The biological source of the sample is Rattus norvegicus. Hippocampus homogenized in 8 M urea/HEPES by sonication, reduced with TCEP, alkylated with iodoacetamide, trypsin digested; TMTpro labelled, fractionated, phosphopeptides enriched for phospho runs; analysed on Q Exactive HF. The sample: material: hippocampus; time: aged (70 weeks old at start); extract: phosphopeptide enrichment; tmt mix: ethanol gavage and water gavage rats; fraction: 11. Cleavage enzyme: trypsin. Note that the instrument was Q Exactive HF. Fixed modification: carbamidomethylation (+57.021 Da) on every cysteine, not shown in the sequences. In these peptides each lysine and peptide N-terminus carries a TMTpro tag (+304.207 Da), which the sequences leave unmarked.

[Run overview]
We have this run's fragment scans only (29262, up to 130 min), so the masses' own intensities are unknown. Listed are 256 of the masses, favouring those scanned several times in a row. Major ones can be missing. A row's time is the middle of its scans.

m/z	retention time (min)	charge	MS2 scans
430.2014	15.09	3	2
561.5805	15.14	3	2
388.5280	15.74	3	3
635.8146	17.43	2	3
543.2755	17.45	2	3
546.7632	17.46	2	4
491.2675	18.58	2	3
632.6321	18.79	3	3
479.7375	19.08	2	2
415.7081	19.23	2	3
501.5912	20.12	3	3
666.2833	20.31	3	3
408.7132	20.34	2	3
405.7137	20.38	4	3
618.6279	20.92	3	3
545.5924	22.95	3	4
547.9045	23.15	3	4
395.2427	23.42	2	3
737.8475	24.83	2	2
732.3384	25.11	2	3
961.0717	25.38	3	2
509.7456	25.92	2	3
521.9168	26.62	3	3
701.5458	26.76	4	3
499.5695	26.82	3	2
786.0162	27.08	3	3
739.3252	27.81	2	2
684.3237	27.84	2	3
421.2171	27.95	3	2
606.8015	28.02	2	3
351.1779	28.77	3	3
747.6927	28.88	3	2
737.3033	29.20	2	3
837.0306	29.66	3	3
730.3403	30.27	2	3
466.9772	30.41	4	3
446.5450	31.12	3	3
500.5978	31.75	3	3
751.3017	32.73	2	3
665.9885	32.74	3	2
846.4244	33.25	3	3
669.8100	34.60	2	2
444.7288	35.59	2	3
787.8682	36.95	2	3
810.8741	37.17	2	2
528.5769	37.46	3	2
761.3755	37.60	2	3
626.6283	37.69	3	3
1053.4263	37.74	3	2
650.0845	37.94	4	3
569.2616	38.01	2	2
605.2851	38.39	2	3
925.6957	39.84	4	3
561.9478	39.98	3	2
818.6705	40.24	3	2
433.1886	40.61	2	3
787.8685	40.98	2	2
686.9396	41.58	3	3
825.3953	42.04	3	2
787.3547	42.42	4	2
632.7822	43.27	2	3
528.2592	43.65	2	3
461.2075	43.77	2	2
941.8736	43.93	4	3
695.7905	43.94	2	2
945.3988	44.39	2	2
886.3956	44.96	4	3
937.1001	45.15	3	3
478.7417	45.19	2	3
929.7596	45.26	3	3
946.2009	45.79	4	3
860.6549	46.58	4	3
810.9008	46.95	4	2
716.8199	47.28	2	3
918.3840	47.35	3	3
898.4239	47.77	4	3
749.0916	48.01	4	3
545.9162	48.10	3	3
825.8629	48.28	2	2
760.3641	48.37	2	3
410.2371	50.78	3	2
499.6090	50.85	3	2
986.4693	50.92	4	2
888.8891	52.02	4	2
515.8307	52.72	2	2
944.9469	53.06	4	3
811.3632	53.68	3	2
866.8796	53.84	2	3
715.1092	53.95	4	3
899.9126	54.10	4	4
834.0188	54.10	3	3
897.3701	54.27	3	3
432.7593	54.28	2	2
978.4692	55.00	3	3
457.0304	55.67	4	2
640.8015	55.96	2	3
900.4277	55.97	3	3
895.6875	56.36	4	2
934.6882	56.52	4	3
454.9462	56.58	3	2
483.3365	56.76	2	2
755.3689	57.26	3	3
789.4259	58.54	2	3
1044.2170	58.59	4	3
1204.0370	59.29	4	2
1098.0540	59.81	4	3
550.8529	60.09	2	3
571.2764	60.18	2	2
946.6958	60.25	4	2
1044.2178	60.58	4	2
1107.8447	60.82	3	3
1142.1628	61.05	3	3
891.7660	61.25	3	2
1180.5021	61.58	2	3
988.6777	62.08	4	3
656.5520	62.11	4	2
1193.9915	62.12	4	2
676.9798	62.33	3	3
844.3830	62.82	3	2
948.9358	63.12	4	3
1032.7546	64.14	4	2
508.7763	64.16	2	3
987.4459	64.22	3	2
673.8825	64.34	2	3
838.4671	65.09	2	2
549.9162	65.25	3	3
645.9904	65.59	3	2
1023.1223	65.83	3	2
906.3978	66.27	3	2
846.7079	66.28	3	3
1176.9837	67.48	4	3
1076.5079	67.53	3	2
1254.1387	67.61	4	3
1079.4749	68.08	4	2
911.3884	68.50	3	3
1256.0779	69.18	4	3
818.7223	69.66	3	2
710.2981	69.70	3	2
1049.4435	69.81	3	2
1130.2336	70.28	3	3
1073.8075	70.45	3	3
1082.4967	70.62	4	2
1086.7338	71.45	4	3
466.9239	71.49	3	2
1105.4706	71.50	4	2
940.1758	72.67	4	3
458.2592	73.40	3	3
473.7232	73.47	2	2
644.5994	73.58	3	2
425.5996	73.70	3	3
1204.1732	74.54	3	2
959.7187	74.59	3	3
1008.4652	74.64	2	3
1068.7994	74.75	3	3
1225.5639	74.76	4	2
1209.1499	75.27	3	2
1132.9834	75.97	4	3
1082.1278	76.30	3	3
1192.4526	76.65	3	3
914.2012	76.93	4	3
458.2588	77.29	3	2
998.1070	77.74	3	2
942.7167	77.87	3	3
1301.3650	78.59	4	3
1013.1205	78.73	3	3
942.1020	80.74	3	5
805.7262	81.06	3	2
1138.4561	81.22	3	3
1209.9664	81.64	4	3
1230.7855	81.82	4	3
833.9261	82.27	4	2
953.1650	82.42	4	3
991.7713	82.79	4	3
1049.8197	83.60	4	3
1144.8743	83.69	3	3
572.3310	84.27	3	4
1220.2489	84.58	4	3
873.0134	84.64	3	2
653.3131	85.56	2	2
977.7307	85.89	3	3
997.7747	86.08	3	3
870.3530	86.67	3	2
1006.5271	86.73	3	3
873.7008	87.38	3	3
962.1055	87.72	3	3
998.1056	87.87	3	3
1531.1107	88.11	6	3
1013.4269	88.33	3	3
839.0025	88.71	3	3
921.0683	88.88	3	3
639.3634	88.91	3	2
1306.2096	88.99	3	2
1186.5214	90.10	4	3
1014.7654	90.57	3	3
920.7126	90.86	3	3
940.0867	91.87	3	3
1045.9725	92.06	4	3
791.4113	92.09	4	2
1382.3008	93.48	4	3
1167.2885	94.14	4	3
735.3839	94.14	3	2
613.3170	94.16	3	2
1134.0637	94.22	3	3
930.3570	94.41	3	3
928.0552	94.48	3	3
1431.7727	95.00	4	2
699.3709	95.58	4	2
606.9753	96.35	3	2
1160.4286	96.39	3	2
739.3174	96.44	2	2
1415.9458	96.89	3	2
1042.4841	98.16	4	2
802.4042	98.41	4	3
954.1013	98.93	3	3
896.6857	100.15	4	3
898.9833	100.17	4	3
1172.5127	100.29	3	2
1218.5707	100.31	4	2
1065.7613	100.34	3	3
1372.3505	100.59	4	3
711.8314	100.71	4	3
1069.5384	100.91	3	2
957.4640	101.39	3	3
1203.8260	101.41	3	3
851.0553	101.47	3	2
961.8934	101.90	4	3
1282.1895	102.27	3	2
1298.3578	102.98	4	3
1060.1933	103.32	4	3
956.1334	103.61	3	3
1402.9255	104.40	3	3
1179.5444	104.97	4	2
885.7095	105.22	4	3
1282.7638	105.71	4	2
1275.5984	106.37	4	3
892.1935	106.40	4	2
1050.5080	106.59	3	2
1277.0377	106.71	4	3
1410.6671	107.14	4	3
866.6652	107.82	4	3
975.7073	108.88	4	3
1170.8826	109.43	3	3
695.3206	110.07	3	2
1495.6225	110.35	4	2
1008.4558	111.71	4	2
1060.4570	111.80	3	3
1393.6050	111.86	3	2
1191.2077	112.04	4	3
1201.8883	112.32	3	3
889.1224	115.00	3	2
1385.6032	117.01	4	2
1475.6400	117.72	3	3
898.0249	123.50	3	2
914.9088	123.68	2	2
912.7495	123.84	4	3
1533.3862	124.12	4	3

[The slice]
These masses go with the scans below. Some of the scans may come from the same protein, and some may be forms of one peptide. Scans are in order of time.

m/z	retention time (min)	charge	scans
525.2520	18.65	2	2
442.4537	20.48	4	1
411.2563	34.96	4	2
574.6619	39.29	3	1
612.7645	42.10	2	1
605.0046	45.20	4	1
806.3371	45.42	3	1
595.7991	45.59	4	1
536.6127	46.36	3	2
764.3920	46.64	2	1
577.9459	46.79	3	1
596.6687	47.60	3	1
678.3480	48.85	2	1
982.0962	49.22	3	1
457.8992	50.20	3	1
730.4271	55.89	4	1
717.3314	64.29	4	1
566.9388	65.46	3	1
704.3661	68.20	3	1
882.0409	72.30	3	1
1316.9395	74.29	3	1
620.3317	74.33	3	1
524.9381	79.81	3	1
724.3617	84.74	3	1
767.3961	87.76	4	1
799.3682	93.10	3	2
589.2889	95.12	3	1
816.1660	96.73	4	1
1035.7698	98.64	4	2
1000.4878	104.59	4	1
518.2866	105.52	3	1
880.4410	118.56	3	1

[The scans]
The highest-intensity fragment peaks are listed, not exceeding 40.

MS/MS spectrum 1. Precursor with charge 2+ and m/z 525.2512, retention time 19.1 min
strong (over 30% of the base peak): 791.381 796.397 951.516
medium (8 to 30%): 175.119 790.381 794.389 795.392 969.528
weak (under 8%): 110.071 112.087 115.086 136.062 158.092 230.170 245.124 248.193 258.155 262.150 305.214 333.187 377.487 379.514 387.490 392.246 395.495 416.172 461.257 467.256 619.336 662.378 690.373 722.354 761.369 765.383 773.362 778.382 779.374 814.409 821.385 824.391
Likeliest peptide: SGTS[Phospho]ASR (low, 45%); else STGS[Phospho]ASR (very low, 10%); else SS[Phospho]SAASR (very low, 10%); else ST[Phospho]GSASR (very low, 5%); else other (very low, 30%)
Assigned peaks (best match): 112.087: imm. R-NH3 | 158.092: y1-NH3+ | 175.119: y1+ | 245.124: y2-NH3+ | 262.150: y2+ | 305.214: intact tag | 333.187: y3+ | 392.246: b1+ | 619.336: b4-H3PO4+ | 690.373: b5-H3PO4+

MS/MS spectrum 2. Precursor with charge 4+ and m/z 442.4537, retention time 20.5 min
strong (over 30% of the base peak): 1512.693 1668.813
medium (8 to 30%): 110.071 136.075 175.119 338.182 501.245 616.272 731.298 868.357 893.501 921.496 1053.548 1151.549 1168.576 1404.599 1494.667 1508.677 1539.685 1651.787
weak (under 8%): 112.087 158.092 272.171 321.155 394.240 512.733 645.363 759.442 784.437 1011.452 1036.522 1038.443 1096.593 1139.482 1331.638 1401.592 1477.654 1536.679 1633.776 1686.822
Likeliest peptide: S[Phospho]RDRHDDYYR (very high, 99%)
From: Cleavage and polyadenylation specificity factor subunit 6 (Cpsf6, A6IGS9)
Assigned peaks: 110.071: imm. H | 112.087: imm. R-NH3 | 136.075: imm. Y | 158.092: y1-NH3+ | 175.119: y1+ | 321.155: y2-NH3+ | 338.182: y2+ | 501.245: y3+ | 512.733: y7++ | 616.272: y4+ | 645.363: b3-H3PO4+ | 731.298: y5+ | 868.357: y6+ | 1053.548: b6-H3PO4+ | 1139.482: y8+ | 1168.576: b7-H3PO4+ | 1331.638: b8-H3PO4+

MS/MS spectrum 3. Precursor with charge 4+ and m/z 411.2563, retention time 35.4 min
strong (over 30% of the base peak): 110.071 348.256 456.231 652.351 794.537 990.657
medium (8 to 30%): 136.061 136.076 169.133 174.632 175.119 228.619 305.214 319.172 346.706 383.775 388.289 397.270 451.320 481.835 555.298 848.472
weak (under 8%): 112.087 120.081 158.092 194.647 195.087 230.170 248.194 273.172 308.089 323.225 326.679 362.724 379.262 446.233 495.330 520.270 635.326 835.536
Likeliest peptide: GKPVPVHGSR (very high, 99%)
From: 2',3'-cyclic-nucleotide 3'-phosphodiesterase (Cnp, P13233)
Assigned peaks: 110.071: imm. H | 112.087: imm. R-NH3 | 158.092: y1-NH3+ | 175.119: y1+ | 195.087: int HG | 228.619: y4++ | 305.214: intact tag | 319.172: y3+ | 326.679: y6++ | 456.231: y4+ | 555.298: y5+ | 635.326: y6-NH3+ | 652.351: y6+ | 794.537: b2+ | 848.472: y8+ | 990.657: b4+

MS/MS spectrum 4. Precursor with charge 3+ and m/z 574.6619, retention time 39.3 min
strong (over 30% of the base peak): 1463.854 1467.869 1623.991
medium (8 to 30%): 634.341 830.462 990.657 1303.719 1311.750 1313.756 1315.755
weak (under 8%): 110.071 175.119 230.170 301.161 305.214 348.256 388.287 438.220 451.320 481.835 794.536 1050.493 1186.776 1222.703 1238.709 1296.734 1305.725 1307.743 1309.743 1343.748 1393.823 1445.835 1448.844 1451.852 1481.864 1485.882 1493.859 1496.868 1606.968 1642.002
Compared with scan 3, this peptide measures about 79.97 Da heavier. The peaks in common include scan 3's b2+, b4+ and y1+.
Likeliest peptide: GKPVPVHGS[Phospho]R (high, 90%)
From: 2',3'-cyclic-nucleotide 3'-phosphodiesterase (Cnp, P13233)
Assigned peaks: 110.071: imm. H | 175.119: y1+ | 301.161: y3-H3PO4+ | 305.214: intact tag | 438.220: y4-H3PO4+ | 634.341: y6-H3PO4+ | 794.536: b2+ | 830.462: y8-H3PO4+ | 990.657: b4+ | 1186.776: b6+

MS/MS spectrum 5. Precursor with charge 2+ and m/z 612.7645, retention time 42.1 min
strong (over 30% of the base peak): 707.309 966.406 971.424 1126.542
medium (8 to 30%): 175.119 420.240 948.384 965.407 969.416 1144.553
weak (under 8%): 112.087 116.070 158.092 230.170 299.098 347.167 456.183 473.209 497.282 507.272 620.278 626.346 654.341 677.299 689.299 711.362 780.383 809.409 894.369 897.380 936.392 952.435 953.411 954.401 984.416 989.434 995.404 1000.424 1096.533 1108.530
Likeliest peptide: DSFGS[Phospho]GDR (very high, 99%)
From: Phospholipid phosphatase-related protein type 4 (Plppr4, Q7TMB7)
Assigned peaks: 112.087: imm. R-NH3 | 158.092: y1-NH3+ | 175.119: y1+ | 347.167: y3+ | 420.240: b1+ | 473.209: y5-H3PO4+ | 507.272: b2+ | 620.278: y6-H3PO4+ | 626.346: a3+ | 654.341: b3+ | 707.309: y7-H3PO4+ | 711.362: b4+ | 780.383: b5-H3PO4+ | 952.435: b7-H3PO4+

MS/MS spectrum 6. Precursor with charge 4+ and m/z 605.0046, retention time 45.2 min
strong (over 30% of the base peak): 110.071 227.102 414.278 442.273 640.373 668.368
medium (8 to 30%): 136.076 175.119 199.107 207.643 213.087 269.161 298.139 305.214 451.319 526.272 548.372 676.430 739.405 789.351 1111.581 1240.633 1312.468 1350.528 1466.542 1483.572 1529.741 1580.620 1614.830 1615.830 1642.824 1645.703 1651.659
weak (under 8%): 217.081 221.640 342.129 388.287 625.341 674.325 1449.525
Likeliest peptide: HPEAPDEES[Phospho]DHDYQNHI (very high, 99%)
From: Low affinity immunoglobulin gamma Fc region receptor II (Fcgr2, Q63203)
Assigned peaks: 110.071: imm. H | 136.076: imm. Y | 199.107: int PE-CO | 213.087: int PD | 221.640: b1++ | 227.102: int PE | 269.161: y2+ | 298.139: int PEA | 305.214: intact tag | 342.129: int PDE | 414.278: a1+ | 442.273: b1+ | 640.373: a3+ | 668.368: b3+ | 674.325: y5+ | 739.405: b4+ | 789.351: y6+ | 1483.572: y12-H3PO4+ | 1580.620: y13-H3PO4+ | 1645.703: b12-H3PO4+ | 1651.659: y14-H3PO4+

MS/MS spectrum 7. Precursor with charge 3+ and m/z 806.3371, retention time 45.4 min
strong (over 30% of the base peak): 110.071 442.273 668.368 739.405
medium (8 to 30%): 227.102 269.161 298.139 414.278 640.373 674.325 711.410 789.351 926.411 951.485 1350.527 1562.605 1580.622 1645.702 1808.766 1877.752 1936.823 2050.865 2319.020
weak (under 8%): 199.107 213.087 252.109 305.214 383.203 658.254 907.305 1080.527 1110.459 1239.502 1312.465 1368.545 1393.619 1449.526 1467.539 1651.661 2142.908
The same neutral mass as scan 6, at another charge and at about the same time. Recurring here: that scan's b1+, b3+, b4+, y2+, y5+ and y6+.
Likeliest peptide: HPEAPDEES[Phospho]DHDYQNHI (very high, 99%)
From: Low affinity immunoglobulin gamma Fc region receptor II (Fcgr2, Q63203)
Assigned peaks: 110.071: imm. H | 199.107: int PE-CO | 213.087: int PD | 227.102: int PE | 252.109: int NH | 269.161: y2+ | 298.139: int PEA | 305.214: intact tag | 383.203: y3+ | 414.278: a1+ | 442.273: b1+ | 640.373: a3+ | 668.368: b3+ | 674.325: y5+ | 711.410: a4+ | 739.405: b4+ | 789.351: y6+ | 926.411: y7+ | 951.485: b6+ | 1080.527: b7+ | 1110.459: y9-H3PO4+ | 1239.502: y10-H3PO4+ | 1368.545: y11-H3PO4+ | 1393.619: b10-H3PO4+ | 1580.622: y13-H3PO4+ | 1645.702: b12-H3PO4+ | 1651.661: y14-H3PO4+ | 1808.766: b13-H3PO4+ | 1877.752: y16-H3PO4+ | 1936.823: b14-H3PO4+ | 2050.865: b15-H3PO4+

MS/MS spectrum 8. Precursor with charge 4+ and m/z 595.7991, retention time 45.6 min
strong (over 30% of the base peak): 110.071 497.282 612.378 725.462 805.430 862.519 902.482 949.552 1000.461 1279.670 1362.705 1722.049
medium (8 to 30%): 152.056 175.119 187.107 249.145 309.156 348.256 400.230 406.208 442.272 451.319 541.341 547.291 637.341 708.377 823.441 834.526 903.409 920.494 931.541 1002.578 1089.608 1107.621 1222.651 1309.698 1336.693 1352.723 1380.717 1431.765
Likeliest peptide: HVALHSASN[Deamidated]GTPPAGT[Phospho]PPGAR (high, 90%)
From: Zinc finger and BTB domain containing 20 (Zbtb20, D4A1U1)
Assigned peaks: 110.071: imm. H | 175.119: y1+ | 249.145: y5++ | 400.230: y4+ | 442.272: b1+ | 497.282: y5+ | 541.341: b2+ | 612.378: b3+ | 637.341: y7-H3PO4+ | 708.377: y8-H3PO4+ | 725.462: b4+ | 805.430: y9-H3PO4+ | 823.441: b14++ | 834.526: a5+ | 862.519: b5+ | 902.482: y10-H3PO4+ | 903.409: y9+ | 931.541: b6-H2O+ | 949.552: b6+ | 1000.461: y10+ | 1002.578: b7-H2O+ | 1089.608: b8-H2O+ | 1107.621: b8+ | 1222.651: b9+ | 1279.670: b10+ | 1352.723: a11+ | 1362.705: b11-H2O+ | 1380.717: b11+

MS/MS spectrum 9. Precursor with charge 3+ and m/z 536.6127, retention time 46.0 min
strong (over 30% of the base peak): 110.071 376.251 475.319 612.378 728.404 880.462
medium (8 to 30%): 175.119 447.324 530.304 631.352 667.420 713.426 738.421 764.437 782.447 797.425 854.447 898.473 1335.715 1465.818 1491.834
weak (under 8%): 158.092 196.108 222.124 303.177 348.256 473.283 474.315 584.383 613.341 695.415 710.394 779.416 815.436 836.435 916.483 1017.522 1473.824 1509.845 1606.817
Likeliest peptide: AVHTS[Phospho]PTGGLGAR (very high, 98%)
From: Phospholipid phosphatase-related protein type 4 (Plppr4, Q7TMB7)
Assigned peaks: 110.071: imm. H | 158.092: y1-NH3+ | 175.119: y1+ | 303.177: y3+ | 348.256: a1+ | 376.251: b1+ | 447.324: a2+ | 473.283: y5+ | 475.319: b2+ | 530.304: y6+ | 584.383: a3+ | 612.378: b3+ | 613.341: y7-H2O+ | 631.352: y7+ | 695.415: b4-H2O+ | 710.394: y8-H2O+ | 713.426: b4+ | 728.404: y8+ | 782.447: b5-H3PO4+ | 797.425: y9-H3PO4+ | 898.473: y10-H3PO4+

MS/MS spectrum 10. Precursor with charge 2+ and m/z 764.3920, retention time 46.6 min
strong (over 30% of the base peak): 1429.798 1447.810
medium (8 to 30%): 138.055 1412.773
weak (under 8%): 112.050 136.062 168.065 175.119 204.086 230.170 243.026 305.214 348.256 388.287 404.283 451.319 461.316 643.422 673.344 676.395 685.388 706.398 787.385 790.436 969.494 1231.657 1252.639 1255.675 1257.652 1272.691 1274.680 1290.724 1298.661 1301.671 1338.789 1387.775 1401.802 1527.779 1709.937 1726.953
Likeliest peptide: RLS[Phospho]NPCIQR (high, 90%)
From: Pleckstrin homology domain containing A1 (Plekha1, A0A8I5ZUX8)
Assigned peaks: 175.119: y1+ | 305.214: intact tag | 461.316: b1+ | 643.422: b3-H3PO4+ | 673.344: y5+ | 787.385: y6+ | 969.494: y8-H3PO4+ | 1255.675: b8-H3PO4+ | 1527.779: precursor+

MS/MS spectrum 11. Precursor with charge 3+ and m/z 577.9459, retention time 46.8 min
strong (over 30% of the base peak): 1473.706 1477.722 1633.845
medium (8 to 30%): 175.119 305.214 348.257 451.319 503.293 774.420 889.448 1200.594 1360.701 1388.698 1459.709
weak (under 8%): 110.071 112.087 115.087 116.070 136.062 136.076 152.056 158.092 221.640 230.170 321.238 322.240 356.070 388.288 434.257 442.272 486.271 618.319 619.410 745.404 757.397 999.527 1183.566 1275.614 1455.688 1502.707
Likeliest peptide: ELS[Phospho]EDRDSGIAR (very high, 99%)
From: Folliculin interacting protein 1 (Fnip1, A0A8I6A2V5)
Assigned peaks: 112.087: imm. R-NH3 | 158.092: y1-NH3+ | 175.119: y1+ | 305.214: intact tag | 434.257: b1+ | 486.271: y5-NH3+ | 503.293: y5+ | 618.319: y6+ | 745.404: b4-H3PO4+ | 757.397: y7-NH3+ | 774.420: y7+ | 889.448: y8+ | 1200.594: y11-H3PO4+ | 1275.614: b9-H3PO4+ | 1388.698: b10-H3PO4+

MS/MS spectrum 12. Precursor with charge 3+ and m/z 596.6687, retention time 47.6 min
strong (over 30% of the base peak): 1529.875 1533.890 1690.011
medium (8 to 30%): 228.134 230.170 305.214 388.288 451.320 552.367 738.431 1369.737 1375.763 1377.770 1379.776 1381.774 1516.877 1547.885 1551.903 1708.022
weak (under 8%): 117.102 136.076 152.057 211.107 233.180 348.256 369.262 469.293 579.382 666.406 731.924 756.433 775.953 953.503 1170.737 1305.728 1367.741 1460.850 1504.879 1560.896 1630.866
Likeliest peptide: KMS[Phospho]SSGAK (high, 85%); else KMSS[Phospho]SGAK (very low, 5%)
Too few site-determining ions to place the modification firmly.
From: 2',3'-cyclic-nucleotide 3'-phosphodiesterase (Cnp, P13233)
Assigned peaks (best match): 305.214: intact tag | 369.262: b1++ | 451.320: y1+ | 469.293: b3-H3PO4++ | 579.382: y3+ | 666.406: y4+ | 953.503: y7-H3PO4+

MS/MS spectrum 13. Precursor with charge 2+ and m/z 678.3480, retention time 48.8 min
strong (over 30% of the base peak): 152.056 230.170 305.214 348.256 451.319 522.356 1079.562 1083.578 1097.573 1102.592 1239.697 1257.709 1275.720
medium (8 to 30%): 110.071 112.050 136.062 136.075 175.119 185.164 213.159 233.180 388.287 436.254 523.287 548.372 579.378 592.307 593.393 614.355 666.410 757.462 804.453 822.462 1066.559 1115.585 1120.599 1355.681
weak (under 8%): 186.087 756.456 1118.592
Relative to scan 12, the neutral mass is about 432.30 Da lighter. Shared peaks include that scan's y1+, y3+ and y4+.
Likeliest peptide: MSS[Phospho]SGAK (high, 95%)
From: 2',3'-cyclic-nucleotide 3'-phosphodiesterase (Cnp, P13233)
Assigned peaks: 305.214: intact tag | 436.254: b1+ | 451.319: y1+ | 522.356: y2+ | 523.287: b2+ | 579.378: y3+ | 592.307: b3-H3PO4+ | 666.410: y4+ | 822.462: y6-H3PO4+ | 1355.681: precursor+

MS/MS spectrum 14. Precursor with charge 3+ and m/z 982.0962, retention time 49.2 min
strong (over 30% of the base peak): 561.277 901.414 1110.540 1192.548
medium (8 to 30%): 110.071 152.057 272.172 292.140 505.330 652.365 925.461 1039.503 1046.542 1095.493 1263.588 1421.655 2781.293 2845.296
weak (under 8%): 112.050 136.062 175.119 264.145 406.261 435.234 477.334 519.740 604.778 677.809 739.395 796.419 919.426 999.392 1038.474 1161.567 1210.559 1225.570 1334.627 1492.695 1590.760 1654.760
Likeliest peptide: TVM[Oxidation]SGENADEASAAPGHPQDGS[Phospho]YPR (very high, 99%)
From: Potassium voltage-gated channel subfamily A member 1 (Kcna1, P10499)
Assigned peaks: 110.071: imm. H | 175.119: y1+ | 272.172: y2+ | 292.140: int PGH | 406.261: b1+ | 435.234: y3+ | 477.334: a2+ | 505.330: b2+ | 519.740: y9-H3PO4++ | 561.277: y5-H3PO4+ | 652.365: b3+ | 739.395: b4+ | 796.419: b5+ | 901.414: y8-H3PO4+ | 925.461: b6+ | 999.392: y8+ | 1038.474: y9-H3PO4+ | 1039.503: b7+ | 1046.542: b8-CH4SO+ | 1095.493: y10-H3PO4+ | 1110.540: b8+ | 1161.567: b9-CH4SO+ | 1192.548: y11-H3PO4+ | 1225.570: b9+ | 1263.588: y12-H3PO4+ | 1334.627: y13-H3PO4+ | 1421.655: y14-H3PO4+ | 1492.695: y15-H3PO4+ | 1590.760: b14-CH4SO+ | 1654.760: b14+

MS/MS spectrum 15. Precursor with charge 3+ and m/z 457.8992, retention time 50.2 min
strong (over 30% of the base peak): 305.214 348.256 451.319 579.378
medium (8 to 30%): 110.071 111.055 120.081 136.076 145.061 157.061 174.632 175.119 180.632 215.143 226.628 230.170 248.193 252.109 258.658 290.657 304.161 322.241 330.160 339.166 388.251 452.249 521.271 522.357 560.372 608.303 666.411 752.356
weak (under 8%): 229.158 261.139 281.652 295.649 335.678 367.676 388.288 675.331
Compared with scan 13, this peptide measures about 15.99 Da heavier. Recurring here: that scan's y1+, y2+, y3+ and y4+. Shifted by that mass: scan 13's b1+ to 452.249.
Likeliest peptide: M[Oxidation]S[Phospho]SSGAK (high, 85%); else M[Oxidation]SS[Phospho]SGAK (very low, 10%)
Too few site-determining ions to place the modification firmly.
From: 2',3'-cyclic-nucleotide 3'-phosphodiesterase (Cnp, P13233)
Assigned peaks (best match): 305.214: intact tag | 451.319: y1+ | 452.249: b1+ | 521.271: b2-H3PO4+ | 522.357: y2+ | 579.378: y3+ | 608.303: b3-H3PO4+ | 666.411: y4+ | 752.356: b5-H3PO4+

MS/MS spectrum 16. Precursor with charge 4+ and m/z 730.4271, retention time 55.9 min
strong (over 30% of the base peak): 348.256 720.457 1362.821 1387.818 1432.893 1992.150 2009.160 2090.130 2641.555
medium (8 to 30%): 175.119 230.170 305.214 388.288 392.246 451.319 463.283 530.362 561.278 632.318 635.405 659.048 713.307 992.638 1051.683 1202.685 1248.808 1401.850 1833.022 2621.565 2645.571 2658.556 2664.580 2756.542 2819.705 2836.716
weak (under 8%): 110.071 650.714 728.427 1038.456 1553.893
Likeliest peptide: SAPKPQTS[Phospho]PSPKPATK (low, 55%); else SAPKPQTSPS[Phospho]PKPATK (very low, 20%); else SAPKPQT[Phospho]SPSPKPATK (very low, 10%)
Too few site-determining ions to place the modification firmly.
From: Adenylyl cyclase-associated protein 1 (Cap1, Q08163)
Assigned peaks (best match): 305.214: intact tag | 392.246: b1+ | 451.319: y1+ | 463.283: b2+ | 720.457: y4+ | 992.638: b4+ | 1387.818: b8-H3PO4+

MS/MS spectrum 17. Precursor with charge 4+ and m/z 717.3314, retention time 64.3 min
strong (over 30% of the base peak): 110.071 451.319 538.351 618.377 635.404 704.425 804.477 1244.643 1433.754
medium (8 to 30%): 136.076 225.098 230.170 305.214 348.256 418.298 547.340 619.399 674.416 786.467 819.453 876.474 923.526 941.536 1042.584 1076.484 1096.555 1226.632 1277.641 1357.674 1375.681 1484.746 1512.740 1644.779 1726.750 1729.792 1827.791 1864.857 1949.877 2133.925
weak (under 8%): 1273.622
Likeliest peptide: LEAVSHTSDMHCGYGDS[Phospho]PSK (very high, 99%)
From: Adenylyl cyclase-associated protein 1 (Cap1, Q08163)
Assigned peaks: 110.071: imm. H | 136.076: imm. Y | 225.098: int SH | 305.214: intact tag | 418.298: b1+ | 451.319: y1+ | 538.351: y2+ | 547.340: b2+ | 618.377: b3+ | 635.404: y3+ | 704.425: y4-H3PO4+ | 786.467: b5-H2O+ | 804.477: b5+ | 819.453: y5-H3PO4+ | 876.474: y6-H3PO4+ | 923.526: b6-H2O+ | 941.536: b6+ | 1042.584: b7+ | 1096.555: y8-H3PO4+ | 1226.632: b9-H2O+ | 1244.643: b9+ | 1357.674: b10-H2O+ | 1375.681: b10+ | 1484.746: a11+ | 1512.740: b11+ | 1726.750: y13-H3PO4+ | 1729.792: b13+ | 1827.791: y14-H3PO4+ | 1949.877: b15+ | 2133.925: b17-H3PO4+

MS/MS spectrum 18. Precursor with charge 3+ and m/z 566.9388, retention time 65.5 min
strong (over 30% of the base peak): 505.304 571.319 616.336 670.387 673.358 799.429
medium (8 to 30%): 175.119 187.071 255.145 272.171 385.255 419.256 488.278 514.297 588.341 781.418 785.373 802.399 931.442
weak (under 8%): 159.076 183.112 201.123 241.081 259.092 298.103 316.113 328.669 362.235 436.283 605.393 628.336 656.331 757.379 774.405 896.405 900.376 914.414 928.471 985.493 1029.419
Likeliest peptide: GGS[Phospho]QGEEVGELPR (very high, 99%)
From: 2',3'-cyclic-nucleotide 3'-phosphodiesterase (Cnp, P13233)
Assigned peaks: 159.076: int GE-CO | 175.119: y1+ | 187.071: int GE | 241.081: int EE-H2O | 255.145: y2-NH3+ | 259.092: int EE | 272.171: y2+ | 298.103: int GEE-H2O | 316.113: int GEE | 362.235: b1+ | 385.255: y3+ | 419.256: b2+ | 488.278: b3-H3PO4+ | 514.297: y4+ | 571.319: y5+ | 616.336: b4-H3PO4+ | 670.387: y6+ | 673.358: b5-H3PO4+ | 781.418: y7-H2O+ | 799.429: y7+ | 802.399: b6-H3PO4+ | 900.376: b6+ | 928.471: y8+ | 931.442: b7-H3PO4+ | 985.493: y9+ | 1029.419: b7+

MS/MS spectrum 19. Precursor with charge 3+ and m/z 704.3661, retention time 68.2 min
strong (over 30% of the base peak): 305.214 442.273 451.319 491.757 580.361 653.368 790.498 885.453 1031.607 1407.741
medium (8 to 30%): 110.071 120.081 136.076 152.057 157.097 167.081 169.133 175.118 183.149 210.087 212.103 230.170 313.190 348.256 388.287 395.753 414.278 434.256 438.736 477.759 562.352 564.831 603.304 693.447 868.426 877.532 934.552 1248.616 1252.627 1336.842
Likeliest peptide: HPNYS[Phospho]PPGSPIEK (very high, 99%)
From: Transcriptional repressor GATA binding 1 (Trps1, A0ABK0M5P6)
Assigned peaks: 110.071: imm. H | 136.076: imm. Y | 212.103: int PN | 305.214: intact tag | 395.753: y4++ | 414.278: a1+ | 442.273: b1+ | 451.319: y1+ | 491.757: b6-H3PO4++ | 562.352: y2-H2O+ | 564.831: y8++ | 580.361: y2+ | 653.368: b3+ | 693.447: y3+ | 790.498: y4+ | 877.532: y5+ | 885.453: b5-H3PO4+ | 934.552: y6+ | 1031.607: y7+

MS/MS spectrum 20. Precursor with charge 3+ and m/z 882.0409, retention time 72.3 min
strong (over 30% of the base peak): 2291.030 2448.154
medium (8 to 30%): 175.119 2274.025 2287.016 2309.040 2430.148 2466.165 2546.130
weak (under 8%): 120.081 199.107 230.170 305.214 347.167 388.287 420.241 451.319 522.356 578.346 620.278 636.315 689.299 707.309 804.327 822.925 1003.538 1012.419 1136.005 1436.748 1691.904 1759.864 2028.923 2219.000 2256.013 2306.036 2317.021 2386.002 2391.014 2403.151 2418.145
Likeliest peptide: DSESCES[Phospho]LKDSFGS[Phospho]GDR (low, 45%); else DSESCESLKDS[Phospho]FGS[Phospho]GDR (low, 40%); else other (very low, 15%)
Too few site-determining ions to place the modification firmly.
From: Phospholipid phosphatase-related protein type 4 (Plppr4, Q7TMB7)
Assigned peaks (best match): 120.081: imm. F | 175.119: y1+ | 305.214: intact tag | 347.167: y3+ | 420.241: b1+ | 620.278: y6-H3PO4+ | 636.315: b3+ | 707.309: y7-H3PO4+ | 1012.419: b6+

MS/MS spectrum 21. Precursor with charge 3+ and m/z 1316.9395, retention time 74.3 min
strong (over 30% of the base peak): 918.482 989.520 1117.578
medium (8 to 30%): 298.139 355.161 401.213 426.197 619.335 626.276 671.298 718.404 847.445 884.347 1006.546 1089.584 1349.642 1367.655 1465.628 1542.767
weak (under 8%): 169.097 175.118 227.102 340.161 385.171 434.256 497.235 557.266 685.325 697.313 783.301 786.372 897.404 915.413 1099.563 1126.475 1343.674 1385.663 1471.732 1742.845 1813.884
Likeliest peptide: EGQVEAAQPEQAAEAPAESSAQPNQLETGASS[Phospho]PER (moderate, 80%); else EGQVEAAQPEQAAEAPAESSAQPNQLETGAS[Phospho]SPER (very low, 15%)
Too few site-determining ions to place the modification firmly.
From: Zinc finger and BTB domain containing 20 (Zbtb20, D4A1U1)
Assigned peaks (best match): 169.097: int AP | 175.118: y1+ | 227.102: int PE | 298.139: int EAP | 340.161: int QPN | 355.161: int QPE | 385.171: int PAES | 401.213: y3+ | 426.197: int AQPE | 434.256: b1+ | 497.235: int PEQAA | 557.266: y5-H3PO4+ | 619.335: b3+ | 626.276: int PEQAAE | 685.325: y7-H3PO4+ | 718.404: b4+ | 783.301: y7+ | 786.372: y8-H3PO4+ | 847.445: b5+ | 884.347: y8+ | 915.413: y9-H3PO4+ | 918.482: b6+ | 989.520: b7+ | 1089.584: a8+ | 1099.563: b8-H2O+ | 1117.578: b8+ | 1126.475: y10+ | 1343.674: b10+ | 1367.655: y13-H3PO4+ | 1465.628: y13+ | 1471.732: b11+ | 1542.767: b12+ | 1742.845: b14+ | 1813.884: b15+

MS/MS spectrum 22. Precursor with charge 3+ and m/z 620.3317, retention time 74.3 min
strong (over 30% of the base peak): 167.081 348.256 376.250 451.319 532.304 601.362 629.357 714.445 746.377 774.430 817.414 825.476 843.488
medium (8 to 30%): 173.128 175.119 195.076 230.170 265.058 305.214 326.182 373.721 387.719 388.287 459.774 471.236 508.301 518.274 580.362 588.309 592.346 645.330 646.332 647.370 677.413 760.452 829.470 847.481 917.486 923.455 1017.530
Likeliest peptide: APSSLSAPS[Phospho]PEK (very high, 99%)
From: Dehydrogenase/reductase 13 (Dhrs13, A0ABK0LED0)
Assigned peaks: 305.214: intact tag | 348.256: a1+ | 373.721: y4-H3PO4++ | 376.250: b1+ | 451.319: y1+ | 471.236: y5++ | 580.362: y2+ | 629.357: b4-H2O+ | 647.370: b4+ | 677.413: y3+ | 760.452: b5+ | 829.470: b6-H2O+ | 843.488: y5-H3PO4+ | 847.481: b6+ | 923.455: y5-H2O+

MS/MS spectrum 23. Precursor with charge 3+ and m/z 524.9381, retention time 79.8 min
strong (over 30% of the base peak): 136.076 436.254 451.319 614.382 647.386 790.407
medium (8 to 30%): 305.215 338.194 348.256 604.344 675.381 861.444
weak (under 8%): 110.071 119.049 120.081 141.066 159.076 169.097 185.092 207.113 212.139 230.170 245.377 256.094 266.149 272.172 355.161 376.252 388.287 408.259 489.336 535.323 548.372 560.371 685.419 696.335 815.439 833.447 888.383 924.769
Likeliest peptide: MVS[Phospho]ADAYK (very high, 99%)
From: 2',3'-cyclic-nucleotide 3'-phosphodiesterase (Cnp, P13233)
Assigned peaks: 136.076: imm. Y | 305.215: intact tag | 408.259: a1+ | 436.254: b1+ | 451.319: y1+ | 535.323: b2+ | 604.344: b3-H3PO4+ | 614.382: y2+ | 675.381: b4-H3PO4+ | 685.419: y3+ | 790.407: b5-H3PO4+ | 861.444: b6-H3PO4+ | 888.383: b5+

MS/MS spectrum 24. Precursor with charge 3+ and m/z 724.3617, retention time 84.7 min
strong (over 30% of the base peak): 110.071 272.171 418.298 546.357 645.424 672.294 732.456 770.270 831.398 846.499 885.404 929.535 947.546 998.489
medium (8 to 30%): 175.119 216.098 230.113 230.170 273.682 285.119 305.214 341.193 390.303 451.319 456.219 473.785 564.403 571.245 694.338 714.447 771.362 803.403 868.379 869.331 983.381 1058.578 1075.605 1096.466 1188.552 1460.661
Likeliest peptide: IQVSNTQINVTDDS[Phospho]PR (very high, 99%)
From: Similar to CG31653-PA, isoform CRA_a (Bltp3b, A6IFS5)
Assigned peaks: 175.119: y1+ | 216.098: int NT | 230.113: int TQ | 272.171: y2+ | 305.214: intact tag | 341.193: y3-H3PO4+ | 390.303: a1+ | 418.298: b1+ | 456.219: y4-H3PO4+ | 546.357: b2+ | 571.245: y5-H3PO4+ | 645.424: b3+ | 672.294: y6-H3PO4+ | 714.447: b4-H2O+ | 732.456: b4+ | 770.270: y6+ | 771.362: y7-H3PO4+ | 846.499: b5+ | 868.379: y15-H2O++ | 869.331: y7+ | 885.404: y8-H3PO4+ | 929.535: b6-H2O+ | 947.546: b6+ | 983.381: y8+ | 998.489: y9-H3PO4+ | 1058.578: b7-NH3+ | 1075.605: b7+ | 1096.466: y9+

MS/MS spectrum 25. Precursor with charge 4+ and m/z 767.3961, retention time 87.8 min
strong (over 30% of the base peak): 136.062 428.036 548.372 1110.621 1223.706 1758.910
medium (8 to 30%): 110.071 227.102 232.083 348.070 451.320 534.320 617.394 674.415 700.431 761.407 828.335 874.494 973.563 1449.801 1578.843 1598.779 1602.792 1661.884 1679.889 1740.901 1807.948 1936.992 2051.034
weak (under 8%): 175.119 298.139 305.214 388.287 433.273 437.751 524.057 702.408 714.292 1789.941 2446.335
Likeliest peptide: PGSSQLVHIPEETQENISTS[Phospho]PK (high, 95%)
From: Phospholipid phosphatase-related protein type 4 (Plppr4, Q7TMB7)
Assigned peaks: 110.071: imm. H | 227.102: int PE | 305.214: intact tag | 451.320: y1+ | 548.372: y2+ | 617.394: y3-H3PO4+ | 714.292: int PEETQE | 761.407: b5+ | 874.494: b6+ | 973.563: b7+ | 1110.621: b8+ | 1223.706: b9+ | 1449.801: b11+ | 1578.843: b12+ | 1661.884: b13-H2O+ | 1679.889: b13+ | 1789.941: b14-H2O+ | 1807.948: b14+ | 1936.992: b15+ | 2051.034: b16+

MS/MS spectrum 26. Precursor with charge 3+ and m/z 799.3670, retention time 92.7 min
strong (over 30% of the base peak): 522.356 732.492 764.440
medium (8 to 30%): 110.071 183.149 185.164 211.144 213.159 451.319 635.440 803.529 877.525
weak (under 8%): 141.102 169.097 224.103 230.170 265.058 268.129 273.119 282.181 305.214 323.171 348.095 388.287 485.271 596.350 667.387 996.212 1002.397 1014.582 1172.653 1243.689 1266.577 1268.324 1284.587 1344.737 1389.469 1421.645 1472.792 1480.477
Likeliest peptide: unknown

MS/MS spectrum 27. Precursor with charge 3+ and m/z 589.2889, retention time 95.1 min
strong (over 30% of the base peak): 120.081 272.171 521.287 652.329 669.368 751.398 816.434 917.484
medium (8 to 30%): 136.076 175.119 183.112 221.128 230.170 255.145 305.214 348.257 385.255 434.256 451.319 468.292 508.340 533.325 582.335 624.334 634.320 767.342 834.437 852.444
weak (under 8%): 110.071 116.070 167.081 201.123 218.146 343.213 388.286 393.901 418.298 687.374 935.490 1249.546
Likeliest peptide: ESMVTFSNT[Phospho]LPR (very high, 99%)
From: Phospholipid phosphatase-related protein type 4 (Plppr4, Q7TMB7)
Assigned peaks: 120.081: imm. F | 175.119: y1+ | 183.112: int VT-H2O | 201.123: int VT | 255.145: y2-NH3+ | 272.171: y2+ | 305.214: intact tag | 385.255: y3+ | 434.256: b1+ | 468.292: y4-H3PO4+ | 521.287: b2+ | 582.335: y5-H3PO4+ | 624.334: a3+ | 634.320: b3-H2O+ | 652.329: b3+ | 669.368: y6-H3PO4+ | 751.398: b4+ | 767.342: y6+ | 816.434: y7-H3PO4+ | 834.437: b5-H2O+ | 852.444: b5+ | 917.484: y8-H3PO4+

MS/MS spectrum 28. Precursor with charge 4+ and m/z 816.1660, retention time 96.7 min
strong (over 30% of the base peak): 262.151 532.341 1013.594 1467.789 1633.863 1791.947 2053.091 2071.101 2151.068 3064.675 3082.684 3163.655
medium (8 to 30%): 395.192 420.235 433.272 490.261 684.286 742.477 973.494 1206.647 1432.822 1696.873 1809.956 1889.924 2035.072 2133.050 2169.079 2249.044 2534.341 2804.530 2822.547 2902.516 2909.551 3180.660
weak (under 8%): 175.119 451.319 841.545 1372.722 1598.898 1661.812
Likeliest peptide: QVPIVGDPPRS[Phospho]PS[Phospho]PLQRPASLDLDSR (high, 90%)
From: Unconventional myosin-IXb (Myo9b, Q63358)
Assigned peaks: 175.119: y1+ | 262.151: y2+ | 433.272: b1+ | 490.261: y4+ | 532.341: b2+ | 742.477: b4+ | 841.545: b5+ | 973.494: y9+ | 1013.594: b7+ | 1432.822: b11-H3PO4+ | 1467.789: y13+ | 1633.863: y15-H3PO4+ | 1696.873: b13-H3PO4+ | 2035.072: b16-H3PO4+ | 2133.050: b16+ | 2151.068: y19-H3PO4+ | 2249.044: y19+ | 2902.516: b24-H3PO4+

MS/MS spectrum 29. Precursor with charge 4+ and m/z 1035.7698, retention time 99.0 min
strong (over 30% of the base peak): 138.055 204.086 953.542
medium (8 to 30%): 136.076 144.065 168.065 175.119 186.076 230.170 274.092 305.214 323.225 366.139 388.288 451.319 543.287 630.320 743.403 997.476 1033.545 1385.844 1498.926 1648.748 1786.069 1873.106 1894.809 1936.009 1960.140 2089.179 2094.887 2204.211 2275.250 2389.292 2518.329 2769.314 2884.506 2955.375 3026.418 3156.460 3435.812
Likeliest peptide: no confident match

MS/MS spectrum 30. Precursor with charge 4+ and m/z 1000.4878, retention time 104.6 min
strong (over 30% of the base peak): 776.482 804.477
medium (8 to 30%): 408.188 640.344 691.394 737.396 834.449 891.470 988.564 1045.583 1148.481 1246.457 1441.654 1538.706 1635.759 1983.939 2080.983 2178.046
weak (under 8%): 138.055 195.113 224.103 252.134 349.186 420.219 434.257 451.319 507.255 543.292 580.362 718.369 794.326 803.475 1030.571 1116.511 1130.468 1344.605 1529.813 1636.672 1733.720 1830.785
Likeliest peptide: ELSGLPSGPSVGSGPPPPPPGPPPPPVPTSS[Phospho]GSDDSASR (very low, 35%); else ELSGLPSGPSVGSGPPPPPPGPPPPPVPTS[Phospho]SGSDDSASR (very low, 35%); else ELSGLPSGPSVGSGPPPPPPGPPPPPVPT[Phospho]SSGSDDSASR (very low, 15%)
Too few site-determining ions to place the modification firmly.
From: Adenylyl cyclase-associated protein 1 (Cap1, Q08163)
Assigned peaks (best match): 195.113: int PP | 252.134: int GPP | 349.186: int GPPP | 420.219: y4+ | 434.257: b1+ | 543.292: int PPPPPG | 691.394: b4+ | 776.482: a5+ | 794.326: y8+ | 804.477: b5+ | 988.564: b7+ | 1045.583: b8+ | 1148.481: y12-H3PO4+ | 1246.457: y12+ | 1344.605: y14-H3PO4+ | 1441.654: y15-H3PO4+ | 1529.813: b14+ | 1538.706: y16-H3PO4+ | 1635.759: y17-H3PO4+ | 1636.672: y16+ | 1733.720: y17+ | 1830.785: y18+ | 1983.939: y21-H3PO4+ | 2080.983: y22-H3PO4+ | 2178.046: y23-H3PO4+

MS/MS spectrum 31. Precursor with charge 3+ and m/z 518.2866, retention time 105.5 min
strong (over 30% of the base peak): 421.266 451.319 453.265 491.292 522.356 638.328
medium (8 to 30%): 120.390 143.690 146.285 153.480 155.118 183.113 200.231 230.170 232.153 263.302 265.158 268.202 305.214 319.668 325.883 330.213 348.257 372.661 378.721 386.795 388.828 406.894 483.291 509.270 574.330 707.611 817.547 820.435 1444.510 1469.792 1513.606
Likeliest peptide: WM[Oxidation]LS[Phospho]LAK (very high, 99%)
From: 2',3'-cyclic-nucleotide 3'-phosphodiesterase (Cnp, P13233)
Assigned peaks: 305.214: intact tag | 451.319: y1+ | 491.292: b1+ | 522.356: y2+ | 574.330: b2-CH4SO+ | 638.328: b2+ | 817.547: y5-H3PO4+ | 820.435: b4-H3PO4+

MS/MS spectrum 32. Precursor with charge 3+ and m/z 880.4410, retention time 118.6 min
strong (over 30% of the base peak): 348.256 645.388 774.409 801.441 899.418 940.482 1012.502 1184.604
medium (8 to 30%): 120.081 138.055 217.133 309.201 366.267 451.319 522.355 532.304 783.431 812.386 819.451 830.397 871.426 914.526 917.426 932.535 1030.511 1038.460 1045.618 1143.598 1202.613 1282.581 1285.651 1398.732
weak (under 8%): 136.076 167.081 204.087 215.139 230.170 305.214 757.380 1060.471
Likeliest peptide: SAS[Phospho]LSSLLITPFPS[Phospho]PNSSLTR (moderate, 80%); else S[Phospho]ASLSSLLITPFPS[Phospho]PNSSLTR (very low, 20%)
Too few site-determining ions to place the modification firmly.
From: Folliculin interacting protein 1 (Fnip1, A0A8I6A2V5)
Assigned peaks (best match): 120.081: imm. F | 215.139: int IT | 305.214: intact tag | 532.304: b3-H3PO4+ | 645.388: b4-H3PO4+ | 757.380: y7-NH3+ | 774.409: y7+ | 812.386: b5-H2O+ | 819.451: b6-H3PO4+ | 830.397: b5+ | 899.418: b6-H2O+ | 917.426: b6+ | 932.535: b7-H3PO4+ | 940.482: y9-H3PO4+ | 1012.502: b7-H2O+ | 1030.511: b7+ | 1038.460: y9+ | 1045.618: b8-H3PO4+ | 1143.598: b8+ | 1184.604: y11-H3PO4+ | 1282.581: y11+ | 1285.651: y12-H3PO4+ | 1398.732: y13-H3PO4+

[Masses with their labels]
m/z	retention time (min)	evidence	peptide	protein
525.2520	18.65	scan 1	SGTS[Phospho]ASR (only a guess)	-
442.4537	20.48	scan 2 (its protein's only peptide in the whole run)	S[Phospho]RDRHDDYYR	Cpsf6 (rests on one peptide)
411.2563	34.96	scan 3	GKPVPVHGSR	Cnp
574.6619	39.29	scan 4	GKPVPVHGS[Phospho]R	Cnp
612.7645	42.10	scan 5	DSFGS[Phospho]GDR	Plppr4
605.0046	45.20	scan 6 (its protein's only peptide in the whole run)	HPEAPDEES[Phospho]DHDYQNHI	Fcgr2 (rests on one peptide)
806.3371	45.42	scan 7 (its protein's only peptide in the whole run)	HPEAPDEES[Phospho]DHDYQNHI	Fcgr2 (rests on one peptide)
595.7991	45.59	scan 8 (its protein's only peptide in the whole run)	HVALHSASN[Deamidated]GTPPAGT[Phospho]PPGAR	Zbtb20 (rests on one peptide)
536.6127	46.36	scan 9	AVHTS[Phospho]PTGGLGAR	Plppr4
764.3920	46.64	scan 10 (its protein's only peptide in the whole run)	RLS[Phospho]NPCIQR	Plekha1 (rests on one peptide)
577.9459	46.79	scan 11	ELS[Phospho]EDRDSGIAR	Fnip1
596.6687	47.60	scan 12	KMS[Phospho]SSGAK (site uncertain)	Cnp
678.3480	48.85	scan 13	MSS[Phospho]SGAK	Cnp
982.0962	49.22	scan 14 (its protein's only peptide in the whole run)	TVM[Oxidation]SGENADEASAAPGHPQDGS[Phospho]YPR	Kcna1 (rests on one peptide)
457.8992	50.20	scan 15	M[Oxidation]S[Phospho]SSGAK (site uncertain)	Cnp
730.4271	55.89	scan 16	SAPKPQTS[Phospho]PSPKPATK (site uncertain)	Cap1
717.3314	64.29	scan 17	LEAVSHTSDMHCGYGDS[Phospho]PSK	Cap1
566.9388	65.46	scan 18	GGS[Phospho]QGEEVGELPR	Cnp
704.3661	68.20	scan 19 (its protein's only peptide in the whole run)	HPNYS[Phospho]PPGSPIEK	Trps1 (rests on one peptide)
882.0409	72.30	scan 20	DSESCES[Phospho]LKDSFGS[Phospho]GDR (site uncertain)	Plppr4
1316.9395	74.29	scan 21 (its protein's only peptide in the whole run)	EGQVEAAQPEQAAEAPAESSAQPNQLETGASS[Phospho]PER (site uncertain)	Zbtb20 (rests on one peptide)
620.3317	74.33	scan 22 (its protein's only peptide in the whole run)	APSSLSAPS[Phospho]PEK	Dhrs13 (rests on one peptide)
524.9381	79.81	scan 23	MVS[Phospho]ADAYK	Cnp
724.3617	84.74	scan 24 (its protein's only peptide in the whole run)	IQVSNTQINVTDDS[Phospho]PR	Bltp3b (rests on one peptide)
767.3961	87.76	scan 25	PGSSQLVHIPEETQENISTS[Phospho]PK	Plppr4
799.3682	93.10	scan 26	unlabelled	-
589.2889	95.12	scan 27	ESMVTFSNT[Phospho]LPR	Plppr4
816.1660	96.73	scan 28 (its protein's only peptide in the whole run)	QVPIVGDPPRS[Phospho]PS[Phospho]PLQRPASLDLDSR	Myo9b (rests on one peptide)
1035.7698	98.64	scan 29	unlabelled	-
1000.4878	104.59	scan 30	ELSGLPSGPSVGSGPPPPPPGPPPPPVPTSS[Phospho]GSDDSASR (site uncertain)	Cap1
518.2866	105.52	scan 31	WM[Oxidation]LS[Phospho]LAK	Cnp
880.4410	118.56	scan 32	SAS[Phospho]LSSLLITPFPS[Phospho]PNSSLTR (site uncertain)	Fnip1

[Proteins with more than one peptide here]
- Scans 3, 4, 12, 13, 15, 18, 23 and 31: 6 peptides of 2',3'-cyclic-nucleotide 3'-phosphodiesterase (Cnp, P13233). These scans cover residues 20-27, 80-87, 356-368, 379-385 and 400-409 of its 420 residues.
- Scans 5, 9, 20, 25 and 27: 5 peptides of Phospholipid phosphatase-related protein type 4 (Plppr4, Q7TMB7). These scans cover residues 33-45, 409-420, 530-551 and 672-688 of its 766 residues.
- Scans 8 and 21: 2 peptides of Zinc finger and BTB domain containing 20 (Zbtb20, D4A1U1). These scans cover residues 420-454 and 699-719 of its 760 residues.
- Scans 11 and 32: 2 peptides of Folliculin interacting protein 1 (Fnip1, A0A8I6A2V5). These scans cover residues 247-279 of its 1165 residues.
- Scans 16, 17 and 30: 3 peptides of Adenylyl cyclase-associated protein 1 (Cap1, Q08163). These scans cover residues 18-37, 215-253 and 300-315 of its 474 residues.